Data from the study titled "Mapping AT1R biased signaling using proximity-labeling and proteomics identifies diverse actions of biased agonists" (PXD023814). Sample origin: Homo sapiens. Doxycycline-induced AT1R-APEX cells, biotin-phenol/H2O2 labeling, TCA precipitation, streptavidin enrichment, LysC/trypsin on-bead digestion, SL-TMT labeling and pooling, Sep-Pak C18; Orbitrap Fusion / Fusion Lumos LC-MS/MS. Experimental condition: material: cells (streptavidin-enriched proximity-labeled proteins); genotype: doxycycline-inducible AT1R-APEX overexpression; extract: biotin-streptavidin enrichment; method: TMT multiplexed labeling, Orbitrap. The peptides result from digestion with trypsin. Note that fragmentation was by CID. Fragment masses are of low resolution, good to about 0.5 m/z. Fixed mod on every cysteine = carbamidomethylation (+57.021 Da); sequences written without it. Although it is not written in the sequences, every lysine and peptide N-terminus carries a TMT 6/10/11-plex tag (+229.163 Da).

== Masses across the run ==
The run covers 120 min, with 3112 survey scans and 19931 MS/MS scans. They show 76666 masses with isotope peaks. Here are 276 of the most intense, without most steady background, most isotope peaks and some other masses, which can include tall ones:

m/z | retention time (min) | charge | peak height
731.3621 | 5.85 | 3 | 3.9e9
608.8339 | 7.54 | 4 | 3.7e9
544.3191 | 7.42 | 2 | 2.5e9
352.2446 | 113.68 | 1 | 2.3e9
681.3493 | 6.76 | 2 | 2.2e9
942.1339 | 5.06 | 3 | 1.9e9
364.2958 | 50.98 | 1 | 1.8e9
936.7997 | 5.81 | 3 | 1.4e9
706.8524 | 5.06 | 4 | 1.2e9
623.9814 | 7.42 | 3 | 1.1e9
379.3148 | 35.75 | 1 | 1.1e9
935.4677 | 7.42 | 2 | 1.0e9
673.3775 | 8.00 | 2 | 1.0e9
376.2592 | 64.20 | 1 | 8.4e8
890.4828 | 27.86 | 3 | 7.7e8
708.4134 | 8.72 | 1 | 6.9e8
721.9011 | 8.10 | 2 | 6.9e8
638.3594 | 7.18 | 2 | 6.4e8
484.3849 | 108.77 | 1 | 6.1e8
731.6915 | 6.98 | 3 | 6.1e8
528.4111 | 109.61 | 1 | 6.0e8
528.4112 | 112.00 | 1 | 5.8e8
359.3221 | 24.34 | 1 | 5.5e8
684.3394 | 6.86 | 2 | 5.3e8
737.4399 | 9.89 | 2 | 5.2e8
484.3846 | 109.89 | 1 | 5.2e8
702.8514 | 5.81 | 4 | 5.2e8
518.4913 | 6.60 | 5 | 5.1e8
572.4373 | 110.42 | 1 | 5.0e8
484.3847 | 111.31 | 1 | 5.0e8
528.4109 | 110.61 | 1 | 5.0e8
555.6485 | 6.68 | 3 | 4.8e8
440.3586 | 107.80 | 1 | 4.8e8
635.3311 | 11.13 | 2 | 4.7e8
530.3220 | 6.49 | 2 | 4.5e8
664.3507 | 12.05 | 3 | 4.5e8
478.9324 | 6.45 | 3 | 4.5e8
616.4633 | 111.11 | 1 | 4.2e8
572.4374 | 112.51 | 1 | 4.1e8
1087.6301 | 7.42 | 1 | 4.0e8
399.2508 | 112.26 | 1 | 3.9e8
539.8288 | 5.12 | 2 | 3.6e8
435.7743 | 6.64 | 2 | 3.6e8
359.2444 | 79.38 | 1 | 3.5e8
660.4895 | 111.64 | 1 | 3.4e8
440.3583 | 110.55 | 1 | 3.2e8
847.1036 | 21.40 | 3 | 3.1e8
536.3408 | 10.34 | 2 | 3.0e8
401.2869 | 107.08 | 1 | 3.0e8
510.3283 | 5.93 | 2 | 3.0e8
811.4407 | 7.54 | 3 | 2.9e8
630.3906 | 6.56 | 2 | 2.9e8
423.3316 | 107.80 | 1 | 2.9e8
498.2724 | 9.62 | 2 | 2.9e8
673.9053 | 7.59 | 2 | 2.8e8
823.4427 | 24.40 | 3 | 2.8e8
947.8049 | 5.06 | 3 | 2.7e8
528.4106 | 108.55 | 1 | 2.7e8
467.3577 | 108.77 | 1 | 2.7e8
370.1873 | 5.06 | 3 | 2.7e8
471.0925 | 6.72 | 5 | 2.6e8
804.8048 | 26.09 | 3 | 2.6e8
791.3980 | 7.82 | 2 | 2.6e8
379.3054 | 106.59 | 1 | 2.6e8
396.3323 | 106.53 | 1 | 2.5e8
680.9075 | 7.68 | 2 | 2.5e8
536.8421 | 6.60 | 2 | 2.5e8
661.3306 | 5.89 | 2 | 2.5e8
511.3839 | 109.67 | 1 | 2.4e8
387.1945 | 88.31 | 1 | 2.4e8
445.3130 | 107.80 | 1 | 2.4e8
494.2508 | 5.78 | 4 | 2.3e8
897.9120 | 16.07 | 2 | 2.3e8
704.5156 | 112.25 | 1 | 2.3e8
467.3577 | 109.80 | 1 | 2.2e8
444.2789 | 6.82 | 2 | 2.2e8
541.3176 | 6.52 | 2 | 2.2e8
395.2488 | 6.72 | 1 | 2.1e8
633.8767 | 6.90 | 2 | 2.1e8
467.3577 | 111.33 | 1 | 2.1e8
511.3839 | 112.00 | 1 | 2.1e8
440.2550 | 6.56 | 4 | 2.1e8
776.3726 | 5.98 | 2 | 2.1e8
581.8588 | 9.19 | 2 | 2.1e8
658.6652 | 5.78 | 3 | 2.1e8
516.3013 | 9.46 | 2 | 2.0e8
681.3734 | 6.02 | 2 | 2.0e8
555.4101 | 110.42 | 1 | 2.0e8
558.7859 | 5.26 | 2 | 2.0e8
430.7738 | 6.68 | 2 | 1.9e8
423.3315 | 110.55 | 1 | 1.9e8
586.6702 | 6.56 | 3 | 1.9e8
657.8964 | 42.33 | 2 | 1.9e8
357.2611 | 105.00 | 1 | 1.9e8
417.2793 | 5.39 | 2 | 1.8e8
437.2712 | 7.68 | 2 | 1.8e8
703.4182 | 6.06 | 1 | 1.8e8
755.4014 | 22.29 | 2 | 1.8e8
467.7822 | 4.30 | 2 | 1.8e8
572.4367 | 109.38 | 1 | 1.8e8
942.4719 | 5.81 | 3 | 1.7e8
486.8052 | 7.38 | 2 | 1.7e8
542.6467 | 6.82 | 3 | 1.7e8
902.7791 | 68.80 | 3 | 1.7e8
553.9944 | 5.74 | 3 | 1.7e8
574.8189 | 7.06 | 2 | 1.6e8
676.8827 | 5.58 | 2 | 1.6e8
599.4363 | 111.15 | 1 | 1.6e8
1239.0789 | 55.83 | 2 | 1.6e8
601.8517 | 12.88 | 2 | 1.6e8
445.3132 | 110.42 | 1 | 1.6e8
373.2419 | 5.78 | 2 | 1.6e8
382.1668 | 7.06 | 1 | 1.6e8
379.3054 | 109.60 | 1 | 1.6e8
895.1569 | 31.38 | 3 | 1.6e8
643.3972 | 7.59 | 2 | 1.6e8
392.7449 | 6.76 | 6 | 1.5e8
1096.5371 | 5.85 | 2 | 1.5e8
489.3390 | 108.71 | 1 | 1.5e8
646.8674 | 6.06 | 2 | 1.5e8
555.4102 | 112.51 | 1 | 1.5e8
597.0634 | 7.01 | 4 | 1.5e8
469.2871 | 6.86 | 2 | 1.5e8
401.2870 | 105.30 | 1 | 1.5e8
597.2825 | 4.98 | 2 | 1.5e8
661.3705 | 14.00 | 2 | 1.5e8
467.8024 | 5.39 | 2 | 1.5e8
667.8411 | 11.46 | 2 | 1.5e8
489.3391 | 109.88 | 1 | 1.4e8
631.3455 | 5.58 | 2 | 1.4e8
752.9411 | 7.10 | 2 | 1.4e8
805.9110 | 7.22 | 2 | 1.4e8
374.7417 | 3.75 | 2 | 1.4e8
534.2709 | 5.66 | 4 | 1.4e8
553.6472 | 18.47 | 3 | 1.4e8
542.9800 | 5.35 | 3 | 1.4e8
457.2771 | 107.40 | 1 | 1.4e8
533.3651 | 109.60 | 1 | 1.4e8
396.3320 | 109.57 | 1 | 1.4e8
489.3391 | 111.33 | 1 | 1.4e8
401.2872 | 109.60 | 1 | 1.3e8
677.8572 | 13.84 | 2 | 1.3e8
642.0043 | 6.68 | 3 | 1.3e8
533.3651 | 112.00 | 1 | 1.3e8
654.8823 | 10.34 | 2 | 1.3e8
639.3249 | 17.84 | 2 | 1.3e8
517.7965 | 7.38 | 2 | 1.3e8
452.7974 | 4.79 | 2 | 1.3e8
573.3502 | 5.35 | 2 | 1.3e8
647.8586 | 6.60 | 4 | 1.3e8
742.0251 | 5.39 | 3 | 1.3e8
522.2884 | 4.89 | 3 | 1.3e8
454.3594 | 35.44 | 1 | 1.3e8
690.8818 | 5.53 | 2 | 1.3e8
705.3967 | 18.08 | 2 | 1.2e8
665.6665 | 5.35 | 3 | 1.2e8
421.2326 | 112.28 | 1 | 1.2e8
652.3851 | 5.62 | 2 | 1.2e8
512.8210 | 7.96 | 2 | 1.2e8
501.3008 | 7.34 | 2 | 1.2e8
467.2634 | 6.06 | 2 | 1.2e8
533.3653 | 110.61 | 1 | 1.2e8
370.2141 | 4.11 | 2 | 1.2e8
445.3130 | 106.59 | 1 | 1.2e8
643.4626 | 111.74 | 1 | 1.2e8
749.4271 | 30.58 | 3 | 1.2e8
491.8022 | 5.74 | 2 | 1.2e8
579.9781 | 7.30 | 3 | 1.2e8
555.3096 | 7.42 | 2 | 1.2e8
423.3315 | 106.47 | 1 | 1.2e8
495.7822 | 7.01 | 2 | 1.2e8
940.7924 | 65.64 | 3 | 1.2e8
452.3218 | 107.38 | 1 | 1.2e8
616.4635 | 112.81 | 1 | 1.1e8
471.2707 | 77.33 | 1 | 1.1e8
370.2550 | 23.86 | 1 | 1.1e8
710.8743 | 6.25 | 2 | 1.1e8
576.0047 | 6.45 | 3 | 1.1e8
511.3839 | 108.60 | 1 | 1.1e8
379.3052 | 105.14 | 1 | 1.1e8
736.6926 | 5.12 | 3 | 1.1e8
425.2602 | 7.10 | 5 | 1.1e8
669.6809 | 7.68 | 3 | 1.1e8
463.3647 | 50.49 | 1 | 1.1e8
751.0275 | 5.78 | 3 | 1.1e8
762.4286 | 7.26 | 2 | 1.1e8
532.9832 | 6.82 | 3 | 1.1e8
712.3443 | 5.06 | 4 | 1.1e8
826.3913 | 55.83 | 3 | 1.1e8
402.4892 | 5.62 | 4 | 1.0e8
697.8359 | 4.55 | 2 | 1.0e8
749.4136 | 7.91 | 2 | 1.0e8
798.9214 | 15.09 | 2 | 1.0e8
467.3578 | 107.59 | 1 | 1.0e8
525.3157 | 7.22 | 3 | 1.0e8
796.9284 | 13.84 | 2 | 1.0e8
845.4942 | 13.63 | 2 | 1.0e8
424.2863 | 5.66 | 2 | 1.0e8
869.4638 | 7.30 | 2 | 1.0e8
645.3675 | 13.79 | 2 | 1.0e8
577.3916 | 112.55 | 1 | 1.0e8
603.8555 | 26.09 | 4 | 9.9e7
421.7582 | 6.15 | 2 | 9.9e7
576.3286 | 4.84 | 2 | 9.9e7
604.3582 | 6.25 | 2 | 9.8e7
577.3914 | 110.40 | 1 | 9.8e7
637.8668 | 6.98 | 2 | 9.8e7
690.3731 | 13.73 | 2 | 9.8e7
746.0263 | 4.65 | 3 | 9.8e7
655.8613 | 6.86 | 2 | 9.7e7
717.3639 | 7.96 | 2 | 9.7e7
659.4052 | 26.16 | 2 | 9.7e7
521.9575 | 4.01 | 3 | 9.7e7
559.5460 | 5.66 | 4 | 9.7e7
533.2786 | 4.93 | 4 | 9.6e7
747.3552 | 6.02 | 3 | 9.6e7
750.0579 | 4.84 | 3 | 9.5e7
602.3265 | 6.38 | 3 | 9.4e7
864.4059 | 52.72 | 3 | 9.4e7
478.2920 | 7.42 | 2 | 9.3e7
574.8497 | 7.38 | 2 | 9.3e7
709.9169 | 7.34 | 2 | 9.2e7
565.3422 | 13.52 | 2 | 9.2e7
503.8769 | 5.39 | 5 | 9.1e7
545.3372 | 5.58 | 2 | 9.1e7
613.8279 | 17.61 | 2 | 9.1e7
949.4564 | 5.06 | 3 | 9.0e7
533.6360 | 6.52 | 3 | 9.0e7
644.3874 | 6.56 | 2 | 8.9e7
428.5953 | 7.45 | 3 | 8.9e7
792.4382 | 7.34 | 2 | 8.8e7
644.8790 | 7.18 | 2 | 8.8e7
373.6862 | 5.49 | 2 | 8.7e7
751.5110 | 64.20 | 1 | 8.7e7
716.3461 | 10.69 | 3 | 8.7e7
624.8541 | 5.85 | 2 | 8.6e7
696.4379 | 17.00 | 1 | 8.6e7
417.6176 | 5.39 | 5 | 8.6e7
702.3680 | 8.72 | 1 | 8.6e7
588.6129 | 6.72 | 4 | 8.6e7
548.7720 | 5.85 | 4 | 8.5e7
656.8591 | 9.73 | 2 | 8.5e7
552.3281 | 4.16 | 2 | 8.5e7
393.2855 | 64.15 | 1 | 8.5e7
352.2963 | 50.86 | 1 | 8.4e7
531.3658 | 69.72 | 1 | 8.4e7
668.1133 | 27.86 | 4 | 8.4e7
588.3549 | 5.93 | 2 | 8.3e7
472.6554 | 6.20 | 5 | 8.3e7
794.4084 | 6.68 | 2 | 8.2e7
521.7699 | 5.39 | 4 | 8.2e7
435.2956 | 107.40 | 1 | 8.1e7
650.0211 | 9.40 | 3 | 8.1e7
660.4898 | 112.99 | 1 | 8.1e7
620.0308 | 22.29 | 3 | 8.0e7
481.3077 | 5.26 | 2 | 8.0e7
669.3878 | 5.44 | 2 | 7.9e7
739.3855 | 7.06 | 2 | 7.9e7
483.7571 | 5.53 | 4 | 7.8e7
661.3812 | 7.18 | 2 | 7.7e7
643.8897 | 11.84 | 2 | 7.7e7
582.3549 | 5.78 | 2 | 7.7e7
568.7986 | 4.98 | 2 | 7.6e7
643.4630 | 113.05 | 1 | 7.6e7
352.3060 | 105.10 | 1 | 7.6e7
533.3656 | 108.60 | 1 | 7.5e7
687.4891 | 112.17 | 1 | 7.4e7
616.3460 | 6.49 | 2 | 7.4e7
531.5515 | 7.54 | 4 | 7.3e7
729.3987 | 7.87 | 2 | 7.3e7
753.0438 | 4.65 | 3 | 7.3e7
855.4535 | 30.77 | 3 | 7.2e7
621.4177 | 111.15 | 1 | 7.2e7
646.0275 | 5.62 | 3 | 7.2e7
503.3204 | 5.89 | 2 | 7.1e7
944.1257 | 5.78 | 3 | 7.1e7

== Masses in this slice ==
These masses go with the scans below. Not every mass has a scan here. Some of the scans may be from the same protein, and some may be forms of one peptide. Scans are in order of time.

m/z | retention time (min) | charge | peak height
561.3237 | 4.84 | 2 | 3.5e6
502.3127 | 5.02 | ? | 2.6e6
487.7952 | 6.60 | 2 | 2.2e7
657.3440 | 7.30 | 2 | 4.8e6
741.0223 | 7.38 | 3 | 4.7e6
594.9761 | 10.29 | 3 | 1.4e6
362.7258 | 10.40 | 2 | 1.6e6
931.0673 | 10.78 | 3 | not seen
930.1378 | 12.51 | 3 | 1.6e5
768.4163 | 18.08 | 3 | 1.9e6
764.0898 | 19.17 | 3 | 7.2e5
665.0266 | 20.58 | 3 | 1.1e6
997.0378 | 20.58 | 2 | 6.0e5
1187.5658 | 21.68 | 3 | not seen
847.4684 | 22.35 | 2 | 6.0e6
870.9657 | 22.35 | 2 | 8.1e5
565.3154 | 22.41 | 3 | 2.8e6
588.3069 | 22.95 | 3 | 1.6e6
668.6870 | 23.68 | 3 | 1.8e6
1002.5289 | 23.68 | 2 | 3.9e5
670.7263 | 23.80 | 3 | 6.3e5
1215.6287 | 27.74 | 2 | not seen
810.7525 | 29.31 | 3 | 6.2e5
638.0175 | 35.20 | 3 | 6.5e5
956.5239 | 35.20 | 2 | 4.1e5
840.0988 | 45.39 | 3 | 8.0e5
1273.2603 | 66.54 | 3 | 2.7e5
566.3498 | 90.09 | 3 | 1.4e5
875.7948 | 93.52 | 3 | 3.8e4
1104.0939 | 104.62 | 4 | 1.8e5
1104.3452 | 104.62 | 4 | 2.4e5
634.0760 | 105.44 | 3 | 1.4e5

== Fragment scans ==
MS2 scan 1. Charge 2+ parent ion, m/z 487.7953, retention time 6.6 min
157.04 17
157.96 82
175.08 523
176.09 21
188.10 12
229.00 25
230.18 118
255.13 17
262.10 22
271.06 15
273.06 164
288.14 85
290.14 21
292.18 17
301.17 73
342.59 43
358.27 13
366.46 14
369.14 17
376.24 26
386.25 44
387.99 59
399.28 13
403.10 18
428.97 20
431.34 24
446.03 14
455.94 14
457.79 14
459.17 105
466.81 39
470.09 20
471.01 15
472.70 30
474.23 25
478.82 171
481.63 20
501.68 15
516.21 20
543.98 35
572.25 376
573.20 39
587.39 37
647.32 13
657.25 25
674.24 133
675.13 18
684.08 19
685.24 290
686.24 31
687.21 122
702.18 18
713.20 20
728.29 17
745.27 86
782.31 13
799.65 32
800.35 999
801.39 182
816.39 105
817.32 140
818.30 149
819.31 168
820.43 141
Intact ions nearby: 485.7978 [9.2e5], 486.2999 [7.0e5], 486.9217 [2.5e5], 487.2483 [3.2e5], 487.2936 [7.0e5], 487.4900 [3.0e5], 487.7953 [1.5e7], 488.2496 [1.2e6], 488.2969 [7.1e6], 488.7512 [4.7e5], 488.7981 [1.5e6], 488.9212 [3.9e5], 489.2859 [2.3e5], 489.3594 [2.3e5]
Fragment annotation:
mz,ion
175.08,y1
290.14,y2
587.39,y5
674.24,y6
301.17,b1
387.99,b2
459.17,b3
572.25,b4
685.24,b5
800.35,b6
157.96,y1-NH3
386.25,y3-NH3
431.34,a3
273.06,a1 or y2-NH3
478.82,precursor-H2O++
573.20,b4 13C
675.13,y6 13C
686.24,b5 13C
801.39,b6 13C
Putative IDs:
1) ASALIDR, probability 0.99
Protein: Band 4.1-like protein 3 (EPB41L3, Q9Y2J2) (or a close relative)

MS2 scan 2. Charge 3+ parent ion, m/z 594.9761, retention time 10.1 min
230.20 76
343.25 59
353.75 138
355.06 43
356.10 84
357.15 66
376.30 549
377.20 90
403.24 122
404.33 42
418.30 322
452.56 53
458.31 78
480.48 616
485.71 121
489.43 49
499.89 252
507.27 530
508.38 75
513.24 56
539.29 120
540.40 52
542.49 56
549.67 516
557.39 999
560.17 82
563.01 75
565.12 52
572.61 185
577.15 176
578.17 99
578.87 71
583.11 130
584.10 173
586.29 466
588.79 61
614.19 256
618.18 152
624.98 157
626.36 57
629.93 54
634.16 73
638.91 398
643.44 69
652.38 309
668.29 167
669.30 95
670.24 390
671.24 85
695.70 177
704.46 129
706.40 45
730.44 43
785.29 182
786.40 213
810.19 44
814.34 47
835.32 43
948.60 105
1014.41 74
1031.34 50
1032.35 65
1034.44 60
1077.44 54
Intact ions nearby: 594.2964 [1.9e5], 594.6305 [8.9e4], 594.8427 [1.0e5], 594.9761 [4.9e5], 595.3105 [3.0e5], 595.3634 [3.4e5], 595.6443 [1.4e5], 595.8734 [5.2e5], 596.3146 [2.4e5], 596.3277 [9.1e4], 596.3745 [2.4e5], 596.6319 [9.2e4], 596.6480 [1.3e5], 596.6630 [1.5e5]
Fragment annotation:
mz,ion
376.30,y1
507.27,y2
670.24,y3
785.29,y4
948.60,y5
1077.44,y6
539.29,y6++
652.38,y8++
343.25,b1
480.48,b2
577.15,b3
706.40,b4
353.75,b4++
835.32,b5
418.30,b5++
499.89,b6++
557.39,b7++
638.91,b8++
704.46,b9++
377.20,y1 13C
508.38,y2 13C
671.24,y3 13C
Putative IDs:
1) LHPEEYDYMK, probability 0.99
Protein: Calumenin (CALU, O43852)

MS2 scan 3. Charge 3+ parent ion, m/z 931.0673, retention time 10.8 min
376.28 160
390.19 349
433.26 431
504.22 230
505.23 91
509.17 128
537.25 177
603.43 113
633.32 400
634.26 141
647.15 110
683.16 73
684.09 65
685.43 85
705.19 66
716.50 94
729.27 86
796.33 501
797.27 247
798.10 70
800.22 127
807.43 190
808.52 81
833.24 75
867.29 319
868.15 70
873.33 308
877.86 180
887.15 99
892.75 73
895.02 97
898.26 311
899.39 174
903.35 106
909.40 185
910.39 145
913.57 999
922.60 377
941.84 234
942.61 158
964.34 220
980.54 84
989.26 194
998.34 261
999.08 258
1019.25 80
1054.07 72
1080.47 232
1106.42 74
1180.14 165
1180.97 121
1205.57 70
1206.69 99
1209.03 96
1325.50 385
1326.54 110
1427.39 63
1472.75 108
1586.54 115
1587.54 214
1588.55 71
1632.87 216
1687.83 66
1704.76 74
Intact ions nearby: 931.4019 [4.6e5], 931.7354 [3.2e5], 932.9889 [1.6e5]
Fragment annotation:
mz,ion
376.28,y1
433.26,y2
504.22,y3
633.32,y4
796.33,y5
909.40,y6
980.54,y7
1205.57,y9
603.43,y9++
683.16,y10++
887.15,y13++
390.19,b1
647.15,b3
807.43,b4
1019.25,b6
1106.42,b7
1586.54,b10
941.84,b13++
998.34,b14++
1180.14,b17++
877.86,y13-H2O++
833.24,b11-H2O++
989.26,b14-H2O++
505.23,y3 13C
634.26,y4 13C
797.27,y5 13C
808.52,b4 13C
Putative IDs:
1) CPCCPDSCCCPQALYEAGK, probability 0.99
Protein: Immunoglobulin-like domain-containing receptor 2 (ILDR2, Q71H61)

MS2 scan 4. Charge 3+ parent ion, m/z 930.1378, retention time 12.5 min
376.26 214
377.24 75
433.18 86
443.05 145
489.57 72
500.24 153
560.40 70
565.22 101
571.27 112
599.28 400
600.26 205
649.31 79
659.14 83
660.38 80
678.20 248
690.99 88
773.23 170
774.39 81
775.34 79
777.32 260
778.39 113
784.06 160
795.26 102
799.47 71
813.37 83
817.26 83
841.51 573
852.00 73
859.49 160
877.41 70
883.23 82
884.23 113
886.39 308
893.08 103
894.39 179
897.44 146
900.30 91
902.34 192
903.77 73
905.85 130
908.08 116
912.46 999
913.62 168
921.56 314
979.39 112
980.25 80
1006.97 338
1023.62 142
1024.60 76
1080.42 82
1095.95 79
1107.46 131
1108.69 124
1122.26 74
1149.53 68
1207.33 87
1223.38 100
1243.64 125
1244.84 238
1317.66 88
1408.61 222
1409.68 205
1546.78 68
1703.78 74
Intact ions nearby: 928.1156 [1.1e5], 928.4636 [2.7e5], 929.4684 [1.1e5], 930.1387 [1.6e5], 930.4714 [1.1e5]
Fragment annotation:
mz,ion
376.26,y1
649.31,y3
777.32,y4
979.39,y6
1107.46,y7
1408.61,y10
773.23,y11++
883.23,y13++
1095.95,y17++
1244.84,y21++
443.05,b3
500.24,b4
599.28,b5
795.26,b7
894.39,b8
1023.62,b9
1080.42,b10
1243.64,b11
690.99,b12++
784.06,b14++
841.51,b15++
905.85,b16++
1006.97,b18++
1207.33,b21++
678.20,b6-H2O
877.41,b8-NH3
571.27,a5
377.24,y1 13C
600.26,b5 13C
778.39,y4 13C
980.25,y6 13C
1024.60,b9 13C
1409.68,y10 13C
Putative IDs:
1) AAAGVPVVEGYHGEDQSDQCLK, probability 0.99
Protein: Methylcrotonoyl-CoA carboxylase subunit alpha, mitochondrial (MCCC1, Q96RQ3)

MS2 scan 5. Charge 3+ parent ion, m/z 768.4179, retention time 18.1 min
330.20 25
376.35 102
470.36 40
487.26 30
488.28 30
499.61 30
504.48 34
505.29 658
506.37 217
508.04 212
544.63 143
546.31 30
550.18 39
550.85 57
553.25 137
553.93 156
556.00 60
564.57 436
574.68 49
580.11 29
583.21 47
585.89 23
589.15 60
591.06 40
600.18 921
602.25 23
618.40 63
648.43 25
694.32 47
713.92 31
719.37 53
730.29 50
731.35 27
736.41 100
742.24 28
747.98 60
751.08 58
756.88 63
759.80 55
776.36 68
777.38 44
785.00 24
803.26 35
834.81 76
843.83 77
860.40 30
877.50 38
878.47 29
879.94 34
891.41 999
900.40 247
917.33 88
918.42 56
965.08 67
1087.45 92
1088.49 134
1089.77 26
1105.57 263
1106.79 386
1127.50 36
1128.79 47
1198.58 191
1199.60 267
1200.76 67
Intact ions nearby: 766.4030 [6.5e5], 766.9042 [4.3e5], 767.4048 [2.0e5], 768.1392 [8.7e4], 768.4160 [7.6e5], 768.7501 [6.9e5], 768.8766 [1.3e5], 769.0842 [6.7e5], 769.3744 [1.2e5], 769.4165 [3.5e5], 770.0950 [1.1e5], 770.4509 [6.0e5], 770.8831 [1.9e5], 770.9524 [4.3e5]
Fragment annotation:
mz,ion
376.35,y1
505.29,y2
618.40,y3
719.37,y4
776.36,y5
877.50,y6
1105.57,y8
553.25,y8++
751.08,y13++
860.40,b6
917.33,b7
1127.50,b9
564.57,b9++
1198.58,b10
600.18,b10++
648.43,b11++
487.26,y2-H2O
488.28,y2-NH3
1088.49,y8-NH3
891.41,b16-H2O++
546.31,a3
900.40,b7-NH3 or b16++
506.37,y2 13C
777.38,y5 13C
918.42,b7 13C
Putative IDs:
1) SQETQGGPLAPMTGTIEK, probability 0.99
Protein: Methylcrotonoyl-CoA carboxylase subunit alpha, mitochondrial (MCCC1, Q96RQ3)

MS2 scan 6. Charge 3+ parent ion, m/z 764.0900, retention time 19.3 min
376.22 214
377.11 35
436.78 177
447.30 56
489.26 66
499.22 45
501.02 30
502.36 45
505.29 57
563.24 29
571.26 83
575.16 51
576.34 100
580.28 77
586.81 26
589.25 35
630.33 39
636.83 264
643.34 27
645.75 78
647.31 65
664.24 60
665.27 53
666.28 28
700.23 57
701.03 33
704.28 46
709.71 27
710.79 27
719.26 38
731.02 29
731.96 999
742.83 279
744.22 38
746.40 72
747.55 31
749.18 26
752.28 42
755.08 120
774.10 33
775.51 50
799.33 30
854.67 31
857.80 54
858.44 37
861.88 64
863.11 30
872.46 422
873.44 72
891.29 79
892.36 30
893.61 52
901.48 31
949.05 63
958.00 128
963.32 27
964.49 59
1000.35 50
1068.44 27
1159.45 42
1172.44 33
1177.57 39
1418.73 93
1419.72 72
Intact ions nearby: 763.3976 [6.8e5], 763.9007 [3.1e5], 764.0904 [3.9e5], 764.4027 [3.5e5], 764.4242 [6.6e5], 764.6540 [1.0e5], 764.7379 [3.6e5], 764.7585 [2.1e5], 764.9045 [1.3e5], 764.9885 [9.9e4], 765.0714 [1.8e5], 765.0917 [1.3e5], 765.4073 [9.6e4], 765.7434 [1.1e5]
Fragment annotation:
mz,ion
376.22,y1
489.26,y2
576.34,y3
647.31,y4
775.51,y5
872.46,y6
436.78,y6++
752.28,y12++
1177.57,b9
589.25,b9++
645.75,b10++
1418.73,b11
958.00,b16++
630.33,y4-NH3
1159.45,b9-H2O
636.83,b10-H2O++
377.11,y1 13C
873.44,y6 13C
1419.72,b11 13C
Putative IDs:
1) IEEVSDTSSLQPQASLK, probability 0.99
Protein: RNA polymerase II-associated protein 3 (RPAP3, Q9H6T3)

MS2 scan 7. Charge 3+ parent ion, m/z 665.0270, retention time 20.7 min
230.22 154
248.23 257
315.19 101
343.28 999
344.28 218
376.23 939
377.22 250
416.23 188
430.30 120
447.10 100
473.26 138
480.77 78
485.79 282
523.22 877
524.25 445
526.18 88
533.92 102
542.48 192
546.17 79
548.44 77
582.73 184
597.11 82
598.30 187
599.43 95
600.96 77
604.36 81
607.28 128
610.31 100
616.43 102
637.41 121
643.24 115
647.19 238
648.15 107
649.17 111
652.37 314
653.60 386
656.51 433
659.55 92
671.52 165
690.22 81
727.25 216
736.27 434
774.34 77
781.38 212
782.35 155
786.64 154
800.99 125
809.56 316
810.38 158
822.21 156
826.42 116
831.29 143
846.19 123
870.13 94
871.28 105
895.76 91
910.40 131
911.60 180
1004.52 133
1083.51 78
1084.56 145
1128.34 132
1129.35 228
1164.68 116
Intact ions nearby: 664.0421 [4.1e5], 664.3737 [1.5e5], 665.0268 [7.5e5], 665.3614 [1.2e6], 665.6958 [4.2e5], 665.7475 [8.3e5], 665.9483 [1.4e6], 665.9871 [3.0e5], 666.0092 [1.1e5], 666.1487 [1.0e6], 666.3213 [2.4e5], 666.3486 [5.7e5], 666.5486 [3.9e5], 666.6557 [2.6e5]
Fragment annotation:
mz,ion
376.23,y1
523.22,y2
652.37,y3
781.38,y4
910.40,y5
343.28,b1
598.30,b4
485.79,b8++
1083.51,b9
542.48,b9++
607.28,b10++
671.52,b11++
736.27,b12++
809.56,b13++
315.19,a1
377.22,y1 13C
599.43,b4 13C
Putative IDs:
1) IPGTSNNGLEEEFK, probability 0.99
Protein: Receptor-type tyrosine-protein phosphatase alpha (PTPRA, P18433)

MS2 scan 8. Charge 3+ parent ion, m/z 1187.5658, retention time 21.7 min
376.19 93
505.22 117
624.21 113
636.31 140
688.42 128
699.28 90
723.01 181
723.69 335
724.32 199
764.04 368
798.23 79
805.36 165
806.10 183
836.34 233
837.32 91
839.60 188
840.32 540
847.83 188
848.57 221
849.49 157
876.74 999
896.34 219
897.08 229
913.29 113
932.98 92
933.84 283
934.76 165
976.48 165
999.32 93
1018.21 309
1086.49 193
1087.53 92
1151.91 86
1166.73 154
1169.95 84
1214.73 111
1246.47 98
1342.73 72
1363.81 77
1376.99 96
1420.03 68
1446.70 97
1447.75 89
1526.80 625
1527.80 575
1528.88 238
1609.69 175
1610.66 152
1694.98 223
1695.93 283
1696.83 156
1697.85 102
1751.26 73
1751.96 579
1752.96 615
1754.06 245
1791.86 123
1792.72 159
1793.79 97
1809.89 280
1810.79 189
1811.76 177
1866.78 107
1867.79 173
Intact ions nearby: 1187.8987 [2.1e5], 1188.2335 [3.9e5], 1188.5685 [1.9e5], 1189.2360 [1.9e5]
Fragment annotation:
mz,ion
376.19,y1
505.22,y2
636.31,y3
836.34,y5
1086.49,y7
1214.73,y8
1342.73,y9
1526.80,y11
764.04,y11++
1694.98,y13
1751.96,y14
876.74,y14++
932.98,y15++
976.48,y16++
699.28,b4
798.23,b5
1246.47,b9
624.21,b9++
688.42,b10++
1446.70,b11
805.36,b12++
1809.89,b14
1866.78,b15
1018.21,b17++
1420.03,b24++
1791.86,b14-H2O
723.69,y4 or b11++
896.34,b6-NH3 or b14-H2O++
1609.69,b12 or y27++
837.32,y5 13C
1087.53,y7 13C
1447.75,b11 13C
1527.80,y11 13C
1695.93,y13 13C
1752.96,y14 13C
1810.79,b14 13C
Putative IDs:
1) NSMHVDM(+15.99)ADEAYSIGPAPSQQSYLSMEK, probability 0.98
Protein: Methylcrotonoyl-CoA carboxylase subunit alpha, mitochondrial (MCCC1, Q96RQ3)

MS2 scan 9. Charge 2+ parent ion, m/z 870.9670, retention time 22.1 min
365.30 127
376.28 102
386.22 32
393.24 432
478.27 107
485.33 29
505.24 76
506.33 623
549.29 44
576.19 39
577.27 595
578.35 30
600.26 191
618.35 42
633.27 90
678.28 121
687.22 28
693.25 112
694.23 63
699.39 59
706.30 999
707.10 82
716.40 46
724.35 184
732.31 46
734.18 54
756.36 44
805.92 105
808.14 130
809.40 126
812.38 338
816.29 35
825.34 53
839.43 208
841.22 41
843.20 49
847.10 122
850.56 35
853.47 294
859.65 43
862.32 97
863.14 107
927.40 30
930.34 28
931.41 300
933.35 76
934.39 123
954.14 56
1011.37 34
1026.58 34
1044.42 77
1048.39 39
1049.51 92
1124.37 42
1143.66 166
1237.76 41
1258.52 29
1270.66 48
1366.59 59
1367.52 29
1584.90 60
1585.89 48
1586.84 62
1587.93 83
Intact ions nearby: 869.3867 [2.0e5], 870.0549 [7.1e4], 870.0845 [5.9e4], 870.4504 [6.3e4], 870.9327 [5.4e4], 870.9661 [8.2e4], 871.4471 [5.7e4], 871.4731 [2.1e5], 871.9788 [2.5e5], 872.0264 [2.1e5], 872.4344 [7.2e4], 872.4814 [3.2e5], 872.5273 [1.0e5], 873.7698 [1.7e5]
Fragment annotation:
mz,ion
376.28,y1
505.24,y2
618.35,y3
933.35,y6
1048.39,y7
693.25,b4
808.14,b5
600.26,y3-H2O
694.23,b4 13C
Putative IDs:
1) SFNDDAMLIEK, probability 0.90
Protein: Methylcrotonoyl-CoA carboxylase subunit alpha, mitochondrial (MCCC1, Q96RQ3)

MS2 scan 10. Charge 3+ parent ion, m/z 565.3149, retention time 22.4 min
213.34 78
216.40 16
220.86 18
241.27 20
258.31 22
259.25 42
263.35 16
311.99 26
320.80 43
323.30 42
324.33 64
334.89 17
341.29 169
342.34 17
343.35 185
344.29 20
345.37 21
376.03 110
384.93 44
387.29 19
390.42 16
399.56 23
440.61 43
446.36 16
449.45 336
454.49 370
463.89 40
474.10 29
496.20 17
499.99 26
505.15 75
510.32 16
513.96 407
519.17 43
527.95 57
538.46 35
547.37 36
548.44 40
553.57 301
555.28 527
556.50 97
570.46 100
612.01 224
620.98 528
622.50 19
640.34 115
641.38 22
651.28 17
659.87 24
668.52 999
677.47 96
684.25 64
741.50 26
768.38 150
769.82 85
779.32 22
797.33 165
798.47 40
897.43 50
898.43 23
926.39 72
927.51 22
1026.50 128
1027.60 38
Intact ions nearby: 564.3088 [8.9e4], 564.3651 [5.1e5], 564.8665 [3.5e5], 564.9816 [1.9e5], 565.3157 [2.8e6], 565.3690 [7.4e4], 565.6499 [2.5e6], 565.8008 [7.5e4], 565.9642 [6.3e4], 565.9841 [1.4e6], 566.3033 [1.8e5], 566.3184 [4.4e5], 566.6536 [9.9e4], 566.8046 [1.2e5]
Fragment annotation:
mz,ion
213.34,y2
341.29,y3
454.49,y4
555.28,y5
797.33,y7
926.39,y8
463.89,y8++
527.95,y9++
343.35,b1
553.57,b3
640.34,b4
768.38,b5
897.43,b6
449.45,b6++
1026.50,b7
513.96,b7++
570.46,b8++
620.98,b9++
677.47,b10++
741.50,b11++
769.82,b12++
612.01,b9-H2O++
668.52,y6 or b10-H2O++
641.38,b4 13C
798.47,y7 13C
898.43,b6 13C
927.51,y8 13C
1027.60,b7 13C
Putative IDs:
1) IPLSQEEITLQGH, probability 0.99
Protein: Methylcrotonoyl-CoA carboxylase subunit alpha, mitochondrial (MCCC1, Q96RQ3)

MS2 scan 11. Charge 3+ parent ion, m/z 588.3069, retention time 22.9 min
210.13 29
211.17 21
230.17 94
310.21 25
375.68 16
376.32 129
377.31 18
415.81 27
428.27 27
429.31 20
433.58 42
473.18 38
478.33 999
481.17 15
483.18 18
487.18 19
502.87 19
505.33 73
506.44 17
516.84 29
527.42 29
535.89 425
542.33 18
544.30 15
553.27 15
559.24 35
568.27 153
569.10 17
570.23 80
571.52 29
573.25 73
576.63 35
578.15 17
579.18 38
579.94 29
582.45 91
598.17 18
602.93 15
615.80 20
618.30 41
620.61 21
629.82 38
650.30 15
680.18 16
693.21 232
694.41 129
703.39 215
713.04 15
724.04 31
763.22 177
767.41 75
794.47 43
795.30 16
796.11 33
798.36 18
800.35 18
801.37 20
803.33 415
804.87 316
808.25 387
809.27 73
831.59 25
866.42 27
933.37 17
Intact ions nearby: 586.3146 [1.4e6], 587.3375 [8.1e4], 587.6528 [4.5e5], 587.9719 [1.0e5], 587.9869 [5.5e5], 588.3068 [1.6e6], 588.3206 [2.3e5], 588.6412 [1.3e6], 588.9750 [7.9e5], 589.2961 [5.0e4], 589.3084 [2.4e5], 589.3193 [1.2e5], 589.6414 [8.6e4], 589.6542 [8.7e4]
Fragment annotation: none made
Putative IDs: unassigned

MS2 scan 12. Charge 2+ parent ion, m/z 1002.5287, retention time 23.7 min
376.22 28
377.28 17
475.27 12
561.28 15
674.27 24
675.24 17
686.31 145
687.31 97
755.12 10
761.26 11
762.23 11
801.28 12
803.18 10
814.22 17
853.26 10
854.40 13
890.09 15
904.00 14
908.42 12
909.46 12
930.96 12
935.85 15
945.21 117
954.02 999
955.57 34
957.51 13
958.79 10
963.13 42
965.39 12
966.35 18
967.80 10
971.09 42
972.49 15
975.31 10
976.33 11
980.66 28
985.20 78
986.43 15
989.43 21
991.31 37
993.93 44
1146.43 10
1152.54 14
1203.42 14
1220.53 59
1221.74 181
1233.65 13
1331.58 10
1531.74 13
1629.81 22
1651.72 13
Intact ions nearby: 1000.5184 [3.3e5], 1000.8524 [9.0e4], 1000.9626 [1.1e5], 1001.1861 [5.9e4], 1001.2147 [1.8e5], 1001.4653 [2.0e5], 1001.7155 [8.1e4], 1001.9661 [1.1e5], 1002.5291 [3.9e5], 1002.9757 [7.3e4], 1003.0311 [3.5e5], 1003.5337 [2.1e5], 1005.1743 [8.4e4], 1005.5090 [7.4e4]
Fragment annotation:
mz,ion
376.22,y1
686.31,y5
674.27,b4
854.40,y7-H3PO4
1220.53,b10-H3PO4
954.02,precursor-H3PO4++
Putative IDs:
1) TETISFGSVS(+79.97)PGGVK, probability 0.95
Protein: Band 4.1-like protein 3 (EPB41L3, Q9Y2J2)

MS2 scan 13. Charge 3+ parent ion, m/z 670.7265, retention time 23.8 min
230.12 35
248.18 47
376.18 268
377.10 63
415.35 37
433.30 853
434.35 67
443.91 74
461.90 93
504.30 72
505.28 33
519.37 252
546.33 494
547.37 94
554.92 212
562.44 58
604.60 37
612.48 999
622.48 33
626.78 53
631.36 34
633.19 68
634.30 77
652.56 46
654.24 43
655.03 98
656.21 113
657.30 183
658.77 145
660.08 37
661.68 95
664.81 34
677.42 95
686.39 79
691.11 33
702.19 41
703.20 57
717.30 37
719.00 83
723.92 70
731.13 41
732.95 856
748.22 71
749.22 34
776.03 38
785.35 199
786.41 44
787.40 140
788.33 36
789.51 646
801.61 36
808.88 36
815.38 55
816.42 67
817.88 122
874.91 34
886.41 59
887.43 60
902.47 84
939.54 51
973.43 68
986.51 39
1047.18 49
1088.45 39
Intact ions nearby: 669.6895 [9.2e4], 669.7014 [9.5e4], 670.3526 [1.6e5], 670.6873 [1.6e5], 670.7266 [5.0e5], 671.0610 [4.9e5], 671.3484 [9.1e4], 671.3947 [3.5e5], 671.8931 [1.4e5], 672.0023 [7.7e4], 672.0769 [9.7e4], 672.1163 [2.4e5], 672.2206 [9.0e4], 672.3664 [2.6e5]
Fragment annotation:
mz,ion
376.18,y1
433.30,y2
546.33,y3
787.40,y5
902.47,y6
973.43,y7
1088.45,y8
686.39,b4
785.35,b5
461.90,b6++
519.37,b7++
554.92,b8++
612.48,b9++
732.95,b11++
789.51,b12++
657.30,y4-NH3
377.10,y1 13C
434.35,y2 13C
547.37,y3 13C
786.41,b5 13C
788.33,y5 13C
Putative IDs:
1) EITIVHDADLQIGK, probability 0.99
Protein: Immunoglobulin-like domain-containing receptor 2 (ILDR2, Q71H61)

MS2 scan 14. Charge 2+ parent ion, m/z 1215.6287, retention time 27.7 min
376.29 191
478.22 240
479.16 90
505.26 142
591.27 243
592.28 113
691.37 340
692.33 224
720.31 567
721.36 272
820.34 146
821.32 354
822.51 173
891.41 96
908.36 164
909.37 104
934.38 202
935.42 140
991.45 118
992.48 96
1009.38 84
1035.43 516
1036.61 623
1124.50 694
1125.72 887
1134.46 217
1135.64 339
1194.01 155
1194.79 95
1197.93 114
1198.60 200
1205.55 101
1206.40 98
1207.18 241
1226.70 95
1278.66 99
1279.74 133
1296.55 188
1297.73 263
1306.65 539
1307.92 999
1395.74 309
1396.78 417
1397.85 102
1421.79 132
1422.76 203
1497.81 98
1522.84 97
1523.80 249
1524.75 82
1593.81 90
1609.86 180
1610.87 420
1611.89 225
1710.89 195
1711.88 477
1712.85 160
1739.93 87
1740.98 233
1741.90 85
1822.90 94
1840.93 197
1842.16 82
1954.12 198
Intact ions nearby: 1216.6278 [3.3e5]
Fragment annotation:
mz,ion
376.29,y1
505.26,y2
691.37,y3
820.34,y4
934.38,y5
1035.43,y6
1134.46,y7
1205.55,y8
1306.65,y9
1421.79,y10
1522.84,y11
1609.86,y12
1710.89,y13
478.22,b2
591.27,b3
720.31,b4
821.32,b5
908.36,b6
1009.38,b7
1124.50,b8
1296.55,b10
1395.74,b11
1610.87,b13
1739.93,b14
891.41,b6-NH3
991.45,b7-H2O
1278.66,b10-H2O
1593.81,b13-NH3
479.16,b2 13C
592.28,b3 13C
721.36,b4 13C
822.51,b5 13C
909.37,b6 13C
935.42,y5 13C
1611.89,b13 13C
Putative IDs:
1) TFLETSTDTAVTNEWEK, probability 0.99
Protein: Band 4.1-like protein 3 (EPB41L3, Q9Y2J2)

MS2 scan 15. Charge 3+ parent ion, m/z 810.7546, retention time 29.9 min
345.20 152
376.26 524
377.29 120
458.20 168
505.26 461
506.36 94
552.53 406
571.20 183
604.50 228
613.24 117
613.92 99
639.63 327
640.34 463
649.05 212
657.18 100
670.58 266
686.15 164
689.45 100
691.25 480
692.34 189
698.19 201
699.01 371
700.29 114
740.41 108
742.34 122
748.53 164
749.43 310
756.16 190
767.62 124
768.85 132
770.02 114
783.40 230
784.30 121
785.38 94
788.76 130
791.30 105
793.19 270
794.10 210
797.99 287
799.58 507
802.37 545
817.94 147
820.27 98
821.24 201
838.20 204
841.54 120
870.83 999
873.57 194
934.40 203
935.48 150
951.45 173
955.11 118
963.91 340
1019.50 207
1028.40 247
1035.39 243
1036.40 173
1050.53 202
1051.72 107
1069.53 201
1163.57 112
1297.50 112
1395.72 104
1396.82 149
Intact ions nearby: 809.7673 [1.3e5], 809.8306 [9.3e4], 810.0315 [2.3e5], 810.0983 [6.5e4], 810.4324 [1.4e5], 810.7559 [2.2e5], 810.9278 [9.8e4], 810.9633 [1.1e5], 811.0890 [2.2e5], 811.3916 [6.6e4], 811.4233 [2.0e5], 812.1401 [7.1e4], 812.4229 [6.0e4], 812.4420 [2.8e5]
The same neutral mass as scan 14, in a different charge state, but 2 min later. The peaks in common include scan 14's b5, b11, y1, y2, y3, y4, y5 and y6.
Fragment annotation:
mz,ion
376.26,y1
505.26,y2
691.25,y3
820.27,y4
934.40,y5
1035.39,y6
1050.53,y16++
821.24,b5
613.24,b9++
649.05,b10++
1395.72,b11
698.19,b11++
870.83,b14++
963.91,b15++
1028.40,b16++
802.37,y4-H2O
639.63,b10-H2O++
689.45,b11-H2O++
377.29,y1 13C
506.36,y2 13C
692.34,y3 13C
935.48,y5 13C
1036.40,y6 13C
Putative IDs:
1) TFLETSTDTAVTNEWEK, probability 0.99
Protein: Band 4.1-like protein 3 (EPB41L3, Q9Y2J2)

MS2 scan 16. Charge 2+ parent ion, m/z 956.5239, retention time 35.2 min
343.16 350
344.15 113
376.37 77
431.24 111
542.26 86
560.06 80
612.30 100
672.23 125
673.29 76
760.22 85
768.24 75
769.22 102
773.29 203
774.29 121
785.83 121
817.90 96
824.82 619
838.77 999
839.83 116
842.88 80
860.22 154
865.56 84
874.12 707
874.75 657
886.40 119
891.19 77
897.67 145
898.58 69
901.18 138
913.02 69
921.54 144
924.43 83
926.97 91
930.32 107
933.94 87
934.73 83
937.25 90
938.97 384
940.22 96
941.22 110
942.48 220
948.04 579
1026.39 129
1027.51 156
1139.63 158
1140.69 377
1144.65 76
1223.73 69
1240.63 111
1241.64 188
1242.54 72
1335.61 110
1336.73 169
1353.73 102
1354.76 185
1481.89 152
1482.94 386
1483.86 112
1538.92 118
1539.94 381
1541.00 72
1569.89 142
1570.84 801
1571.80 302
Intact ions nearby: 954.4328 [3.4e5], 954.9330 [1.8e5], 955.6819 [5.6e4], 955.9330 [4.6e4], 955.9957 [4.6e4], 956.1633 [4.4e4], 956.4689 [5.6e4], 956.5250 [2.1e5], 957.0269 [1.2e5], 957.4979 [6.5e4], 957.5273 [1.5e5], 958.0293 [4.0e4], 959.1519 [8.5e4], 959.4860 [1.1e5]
Compared with scan 10, the neutral mass is about 218.11 Da heavier. The peaks in common include that scan's b1, b6 and b7. Shifted by that mass: scan 10's y2 to 431.24 (y4 here), y4 to 672.23 (y6 here), y5 to 773.29 (y7 here), y8 to 1144.65 (y10 here).
Fragment annotation:
mz,ion
431.24,y4
672.23,y6
773.29,y7
886.40,y8
1144.65,y10
1569.89,y14
343.16,b1
897.67,b6
1026.39,b7
1139.63,b8
1240.63,b9
1353.73,b10
1481.89,b11
1538.92,b12
838.77,b13++
874.12,b14++
542.26,y5-NH3
1223.73,b9-NH3
1336.73,b10-NH3
612.30,a4
774.29,y7 13C
898.58,b6 13C
Putative IDs:
1) IPLSQEEITLQGHAF, probability 0.99
Protein: Methylcrotonoyl-CoA carboxylase subunit alpha, mitochondrial (MCCC1, Q96RQ3)

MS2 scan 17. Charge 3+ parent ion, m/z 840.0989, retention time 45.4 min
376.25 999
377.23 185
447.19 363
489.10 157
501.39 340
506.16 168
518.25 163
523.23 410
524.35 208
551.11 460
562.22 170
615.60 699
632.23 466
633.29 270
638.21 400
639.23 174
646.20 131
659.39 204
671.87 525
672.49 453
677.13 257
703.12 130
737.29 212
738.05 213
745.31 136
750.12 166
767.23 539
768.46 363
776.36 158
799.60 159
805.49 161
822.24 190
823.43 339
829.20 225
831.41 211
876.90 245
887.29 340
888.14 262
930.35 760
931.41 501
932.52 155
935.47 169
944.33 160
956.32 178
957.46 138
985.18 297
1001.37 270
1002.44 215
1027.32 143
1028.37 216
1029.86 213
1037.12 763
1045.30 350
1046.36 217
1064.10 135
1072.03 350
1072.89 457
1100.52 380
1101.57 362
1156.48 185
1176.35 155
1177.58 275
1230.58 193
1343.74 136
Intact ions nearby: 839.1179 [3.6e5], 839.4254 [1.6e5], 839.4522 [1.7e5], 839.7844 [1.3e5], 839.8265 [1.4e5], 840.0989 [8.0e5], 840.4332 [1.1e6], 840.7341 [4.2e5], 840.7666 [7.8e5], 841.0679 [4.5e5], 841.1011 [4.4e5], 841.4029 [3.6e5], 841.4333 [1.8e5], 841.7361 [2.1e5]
Fragment annotation:
mz,ion
376.25,y1
523.23,y2
638.21,y3
767.23,y4
1045.30,y6
1176.35,y7
831.41,b6
1100.52,b9
551.11,b9++
615.60,b10++
671.87,b11++
737.29,b12++
1072.03,b17++
506.16,y2-NH3
1027.32,y6-H2O
1028.37,y6-NH3
489.10,a3
930.35,y5 or b7
1001.37,y15++ or b8
377.23,y1 13C
639.23,y3 13C
1046.36,y6 13C
Putative IDs:
1) SLSQEGVAVEIMDYEDFK, probability 0.99
Protein: DNA dC->dU-editing enzyme APOBEC-3C (APOBEC3C, Q9NRW3)

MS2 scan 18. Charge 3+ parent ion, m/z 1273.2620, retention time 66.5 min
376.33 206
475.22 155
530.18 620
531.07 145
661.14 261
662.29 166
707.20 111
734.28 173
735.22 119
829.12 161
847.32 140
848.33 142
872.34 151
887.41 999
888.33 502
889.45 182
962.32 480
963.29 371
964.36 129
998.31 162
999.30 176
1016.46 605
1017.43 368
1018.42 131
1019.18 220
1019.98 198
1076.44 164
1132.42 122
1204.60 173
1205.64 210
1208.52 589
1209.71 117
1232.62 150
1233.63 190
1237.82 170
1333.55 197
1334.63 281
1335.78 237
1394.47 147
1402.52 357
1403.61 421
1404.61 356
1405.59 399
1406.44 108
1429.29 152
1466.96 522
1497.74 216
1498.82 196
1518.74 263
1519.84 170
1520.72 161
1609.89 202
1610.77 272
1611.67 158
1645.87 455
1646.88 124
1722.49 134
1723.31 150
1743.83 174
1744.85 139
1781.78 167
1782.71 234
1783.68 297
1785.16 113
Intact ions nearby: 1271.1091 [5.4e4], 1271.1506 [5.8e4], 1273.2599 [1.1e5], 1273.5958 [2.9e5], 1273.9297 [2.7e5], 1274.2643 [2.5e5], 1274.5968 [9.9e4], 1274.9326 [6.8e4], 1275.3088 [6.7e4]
Fragment annotation:
mz,ion
376.33,y1
475.22,y2
887.41,y5
1016.46,y6
1232.62,y8
1403.61,y10
1518.74,y11
1019.18,y15++
1076.44,y16++
829.12,y19+++
530.18,b3
734.28,b5
847.32,b6
962.32,b7
1204.60,b9
1333.55,b10
1781.78,b14
1208.52,b19++
872.34,y20+++ or y13++
531.07,b3 13C
888.33,y5 13C
963.29,b7 13C
1017.43,y6 13C
1404.61,y10 13C
1519.84,y11 13C
Putative IDs:
1) NADGFIDLEEYIGDMYSHDGNTDEPEWVK, probability 0.99
Protein: Calumenin (CALU, O43852)

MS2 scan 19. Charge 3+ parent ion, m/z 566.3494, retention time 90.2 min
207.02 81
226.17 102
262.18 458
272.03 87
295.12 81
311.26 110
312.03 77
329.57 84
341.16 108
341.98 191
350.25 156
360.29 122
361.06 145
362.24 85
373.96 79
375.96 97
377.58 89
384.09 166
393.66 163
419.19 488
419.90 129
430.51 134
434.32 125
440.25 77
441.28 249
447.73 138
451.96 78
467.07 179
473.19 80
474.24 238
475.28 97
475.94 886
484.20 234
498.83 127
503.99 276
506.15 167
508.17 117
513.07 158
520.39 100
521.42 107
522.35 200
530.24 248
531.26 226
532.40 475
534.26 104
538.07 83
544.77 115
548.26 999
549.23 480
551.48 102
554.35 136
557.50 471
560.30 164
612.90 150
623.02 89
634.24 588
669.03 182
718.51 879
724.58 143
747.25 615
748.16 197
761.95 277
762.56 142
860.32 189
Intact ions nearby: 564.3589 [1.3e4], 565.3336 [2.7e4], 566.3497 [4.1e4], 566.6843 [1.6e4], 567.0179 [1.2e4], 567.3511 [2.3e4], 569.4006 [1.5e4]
Fragment annotation:
mz,ion
262.18,y2
361.06,y3
474.24,y4
634.24,y5
747.25,y6
373.96,y6++
860.32,y7
419.19,b6++
475.94,b7++
532.40,b8++
669.03,b10++
718.51,b11++
761.95,b12++
475.28,y4 13C
748.16,y6 13C
Putative IDs:
1) VPALNLLICLVSR, probability 0.99
Protein: Gem-associated protein 2 (GEMIN2, O14893)

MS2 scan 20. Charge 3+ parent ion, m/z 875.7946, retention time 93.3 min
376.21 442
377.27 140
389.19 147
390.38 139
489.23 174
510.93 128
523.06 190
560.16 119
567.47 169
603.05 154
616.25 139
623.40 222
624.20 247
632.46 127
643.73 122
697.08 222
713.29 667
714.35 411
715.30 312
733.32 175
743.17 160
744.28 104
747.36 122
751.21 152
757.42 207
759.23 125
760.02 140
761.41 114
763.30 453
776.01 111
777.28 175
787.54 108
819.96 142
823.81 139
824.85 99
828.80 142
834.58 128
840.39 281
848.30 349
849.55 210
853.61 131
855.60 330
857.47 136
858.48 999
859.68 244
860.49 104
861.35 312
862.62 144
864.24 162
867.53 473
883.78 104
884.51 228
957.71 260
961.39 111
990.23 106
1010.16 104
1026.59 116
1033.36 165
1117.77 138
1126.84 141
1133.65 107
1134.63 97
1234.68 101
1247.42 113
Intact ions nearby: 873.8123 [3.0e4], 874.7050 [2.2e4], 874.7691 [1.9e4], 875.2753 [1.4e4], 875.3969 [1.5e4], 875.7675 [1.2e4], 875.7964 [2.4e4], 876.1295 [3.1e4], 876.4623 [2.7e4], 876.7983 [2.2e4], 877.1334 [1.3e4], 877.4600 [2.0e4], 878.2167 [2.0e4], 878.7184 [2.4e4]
Fragment annotation:
mz,ion
389.19,y3
616.25,y6
713.29,y7
560.16,y10++
747.36,y13++
861.35,y15++
757.42,b5
1033.36,b7
697.08,b10++
Putative IDs:
1) EADVLFEVLFDEEFPGGLTIR, probability 0.90
Protein: 5'-3' exoribonuclease 1 (XRN1, Q8IZH2)

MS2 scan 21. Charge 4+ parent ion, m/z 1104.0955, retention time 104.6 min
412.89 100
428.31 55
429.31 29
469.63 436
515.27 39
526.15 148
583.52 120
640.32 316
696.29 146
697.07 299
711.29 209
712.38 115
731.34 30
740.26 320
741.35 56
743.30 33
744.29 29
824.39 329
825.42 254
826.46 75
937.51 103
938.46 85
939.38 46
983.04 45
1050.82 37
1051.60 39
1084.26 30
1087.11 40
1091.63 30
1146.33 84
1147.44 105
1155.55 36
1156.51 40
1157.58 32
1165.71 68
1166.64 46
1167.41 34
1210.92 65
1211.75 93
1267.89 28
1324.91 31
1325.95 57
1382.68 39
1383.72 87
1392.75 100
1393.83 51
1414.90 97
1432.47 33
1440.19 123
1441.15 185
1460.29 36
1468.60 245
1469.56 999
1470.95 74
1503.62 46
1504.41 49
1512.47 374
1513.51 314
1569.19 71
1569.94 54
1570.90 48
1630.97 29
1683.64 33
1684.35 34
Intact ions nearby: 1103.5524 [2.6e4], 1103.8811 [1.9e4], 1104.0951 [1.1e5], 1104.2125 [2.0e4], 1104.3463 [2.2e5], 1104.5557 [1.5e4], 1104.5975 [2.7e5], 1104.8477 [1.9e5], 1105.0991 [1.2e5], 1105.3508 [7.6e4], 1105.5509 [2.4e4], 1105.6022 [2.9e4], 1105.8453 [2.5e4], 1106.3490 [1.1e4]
Fragment annotation:
mz,ion
743.30,y6
1155.55,y10
1146.33,y20++
1468.60,y26++
428.31,b2
515.27,b3
711.29,b5
824.39,b6
937.51,b7
1165.71,b9
583.52,b9++
696.29,b11++
1383.72,b24++
1147.44,b9-H2O
412.89,b6++ or y7-H2O++
1440.19,b25++ or y25++
712.38,b5 13C
1166.64,b9 13C
Putative IDs:
1) VVSPVLILDLISGDDDLEAQEDVTLEHLPESVLQDVIR, probability 0.99
Protein: Exocyst complex component 7 (EXOC7, Q9UPT5)

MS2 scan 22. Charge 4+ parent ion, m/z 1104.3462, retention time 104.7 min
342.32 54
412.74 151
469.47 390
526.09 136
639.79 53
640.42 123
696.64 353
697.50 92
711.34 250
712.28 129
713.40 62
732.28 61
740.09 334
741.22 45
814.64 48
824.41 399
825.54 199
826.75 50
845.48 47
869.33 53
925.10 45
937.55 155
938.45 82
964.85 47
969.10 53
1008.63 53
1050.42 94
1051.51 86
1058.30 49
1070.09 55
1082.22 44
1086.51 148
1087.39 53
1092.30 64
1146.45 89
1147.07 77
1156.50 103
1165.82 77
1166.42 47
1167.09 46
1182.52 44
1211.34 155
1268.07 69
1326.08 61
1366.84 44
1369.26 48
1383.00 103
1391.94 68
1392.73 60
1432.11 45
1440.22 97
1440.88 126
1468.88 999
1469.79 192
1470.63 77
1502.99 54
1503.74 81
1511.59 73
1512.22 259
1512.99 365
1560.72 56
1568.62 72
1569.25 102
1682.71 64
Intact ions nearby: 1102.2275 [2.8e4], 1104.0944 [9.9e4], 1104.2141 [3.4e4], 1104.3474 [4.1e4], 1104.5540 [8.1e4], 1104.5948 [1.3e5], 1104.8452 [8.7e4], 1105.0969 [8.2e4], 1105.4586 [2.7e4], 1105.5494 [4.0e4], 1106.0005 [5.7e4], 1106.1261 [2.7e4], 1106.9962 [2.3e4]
Fragment annotation:
mz,ion
1156.50,y10
925.10,y16++
1146.45,y20++
1211.34,y21++
1383.00,y24++
1468.88,y26++
1512.22,y27++
1569.25,y28++
1682.71,y30++
711.34,b5
824.41,b6
412.74,b6++
937.55,b7
469.47,b7++
1391.94,b11
696.64,b11++
740.09,b12++
1440.22,y25++ or b25++
712.28,b5 13C
825.54,b6 13C
938.45,b7 13C
Putative IDs:
1) VVSPVLILDLISGDDDLEAQEDVTLEHLPESVLQ(+0.98)DVIR, probability 0.50
2) VVSPVLILDLISGDDDLEAQEDVTLEHLPESVLQDVIR as its M+1 isotope, probability 0.25
3) VVSPVLILDLISGDDDLEAQ(+0.98)EDVTLEHLPESVLQDVIR, probability 0.05
Protein: Exocyst complex component 7 (EXOC7, Q9UPT5), if the peptide is right

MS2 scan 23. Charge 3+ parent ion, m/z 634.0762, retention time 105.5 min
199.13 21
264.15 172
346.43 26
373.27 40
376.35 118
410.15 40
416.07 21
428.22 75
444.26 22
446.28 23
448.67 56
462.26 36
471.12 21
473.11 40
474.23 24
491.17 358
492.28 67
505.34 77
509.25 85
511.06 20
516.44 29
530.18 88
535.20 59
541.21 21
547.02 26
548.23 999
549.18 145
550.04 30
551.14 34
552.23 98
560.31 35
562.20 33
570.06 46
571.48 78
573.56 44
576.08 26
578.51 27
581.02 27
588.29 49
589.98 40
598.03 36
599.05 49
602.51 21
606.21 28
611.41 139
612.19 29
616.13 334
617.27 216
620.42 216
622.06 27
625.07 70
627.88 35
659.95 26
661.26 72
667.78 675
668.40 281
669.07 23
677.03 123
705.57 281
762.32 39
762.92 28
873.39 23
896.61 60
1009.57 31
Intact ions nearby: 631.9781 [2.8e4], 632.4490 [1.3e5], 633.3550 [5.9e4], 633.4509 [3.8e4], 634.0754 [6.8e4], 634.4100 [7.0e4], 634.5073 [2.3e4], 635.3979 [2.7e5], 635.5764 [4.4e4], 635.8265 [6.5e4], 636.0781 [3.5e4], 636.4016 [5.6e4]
Fragment annotation:
mz,ion
376.35,y1
491.17,y2
548.23,y3
661.26,y4
762.32,y5
446.28,y6++
616.13,y9++
444.26,b2
896.61,b6
1009.57,b7
620.42,b9++
677.03,b10++
705.57,b11++
530.18,y3-H2O
611.41,b9-H2O++
667.78,b10-H2O++
492.28,y2 13C
549.18,y3 13C
Putative IDs:
1) TILLLLLETLGDK, probability 0.99
Protein: CLIP-associating protein 1 (CLASP1, Q7Z460) (or a close relative)

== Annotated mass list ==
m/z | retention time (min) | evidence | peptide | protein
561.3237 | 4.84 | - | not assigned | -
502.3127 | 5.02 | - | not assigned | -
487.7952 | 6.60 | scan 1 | ASALIDR | EPB41L3 (or a close relative)
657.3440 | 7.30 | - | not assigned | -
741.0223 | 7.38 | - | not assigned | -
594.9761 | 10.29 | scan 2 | LHPEEYDYMK | CALU
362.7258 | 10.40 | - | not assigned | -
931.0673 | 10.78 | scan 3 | CPCCPDSCCCPQALYEAGK | ILDR2
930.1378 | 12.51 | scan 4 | AAAGVPVVEGYHGEDQSDQCLK | MCCC1
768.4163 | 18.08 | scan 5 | SQETQGGPLAPMTGTIEK | MCCC1
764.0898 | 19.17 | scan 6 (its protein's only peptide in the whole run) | IEEVSDTSSLQPQASLK | RPAP3 (rests on one peptide)
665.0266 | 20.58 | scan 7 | IPGTSNNGLEEEFK | PTPRA
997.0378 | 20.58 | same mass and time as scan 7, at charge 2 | IPGTSNNGLEEEFK | PTPRA
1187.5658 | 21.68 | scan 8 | NSMHVDM(+15.99)ADEAYSIGPAPSQQSYLSMEK | MCCC1
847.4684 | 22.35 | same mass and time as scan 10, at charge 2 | IPLSQEEITLQGH | MCCC1
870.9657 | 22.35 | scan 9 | SFNDDAMLIEK | MCCC1
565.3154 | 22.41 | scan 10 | IPLSQEEITLQGH | MCCC1
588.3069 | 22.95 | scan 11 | not assigned | -
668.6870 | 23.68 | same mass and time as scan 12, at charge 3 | TETISFGSVS(+79.97)PGGVK | EPB41L3
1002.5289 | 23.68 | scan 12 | TETISFGSVS(+79.97)PGGVK | EPB41L3
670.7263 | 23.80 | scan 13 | EITIVHDADLQIGK | ILDR2
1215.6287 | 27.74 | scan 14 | TFLETSTDTAVTNEWEK | EPB41L3
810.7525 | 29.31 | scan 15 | TFLETSTDTAVTNEWEK | EPB41L3
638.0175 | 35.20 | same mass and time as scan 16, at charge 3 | IPLSQEEITLQGHAF | MCCC1
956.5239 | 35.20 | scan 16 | IPLSQEEITLQGHAF | MCCC1
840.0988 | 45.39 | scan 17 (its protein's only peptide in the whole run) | SLSQEGVAVEIMDYEDFK | APOBEC3C (rests on one peptide)
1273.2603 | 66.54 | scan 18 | NADGFIDLEEYIGDMYSHDGNTDEPEWVK | CALU
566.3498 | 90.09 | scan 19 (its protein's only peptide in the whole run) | VPALNLLICLVSR | GEMIN2 (rests on one peptide)
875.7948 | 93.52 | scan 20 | EADVLFEVLFDEEFPGGLTIR | XRN1
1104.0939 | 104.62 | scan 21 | VVSPVLILDLISGDDDLEAQEDVTLEHLPESVLQDVIR | EXOC7
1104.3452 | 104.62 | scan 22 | VVSPVLILDLISGDDDLEAQEDVTLEHLPESVLQ(+0.98)DVIR (only a guess) | EXOC7, if the peptide is right
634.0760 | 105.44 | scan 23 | TILLLLLETLGDK | CLASP1 (or a close relative)

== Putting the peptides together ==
- Scans 1, 12, 14 and 15: 3 peptides of Band 4.1-like protein 3 (EPB41L3, Q9Y2J2). These scans cover residues 419-425, 741-757 and 953-967 of its 1087 residues. 1 of the peptides could also come from a close relative.
- Scans 2 and 18: 2 peptides of Calumenin (CALU, O43852). These scans cover residues 180-189 and 203-231 of its 315 residues.
- Scans 3 and 13: 2 peptides of Immunoglobulin-like domain-containing receptor 2 (ILDR2, Q71H61). These scans cover residues 121-134 and 222-240 of its 639 residues.
- Scans 4, 5, 8, 9, 10 and 16: 6 peptides of Methylcrotonoyl-CoA carboxylase subunit alpha, mitochondrial (MCCC1, Q96RQ3). These scans cover residues 85-112, 171-192, 238-248, 368-382 and 642-659 of its 725 residues.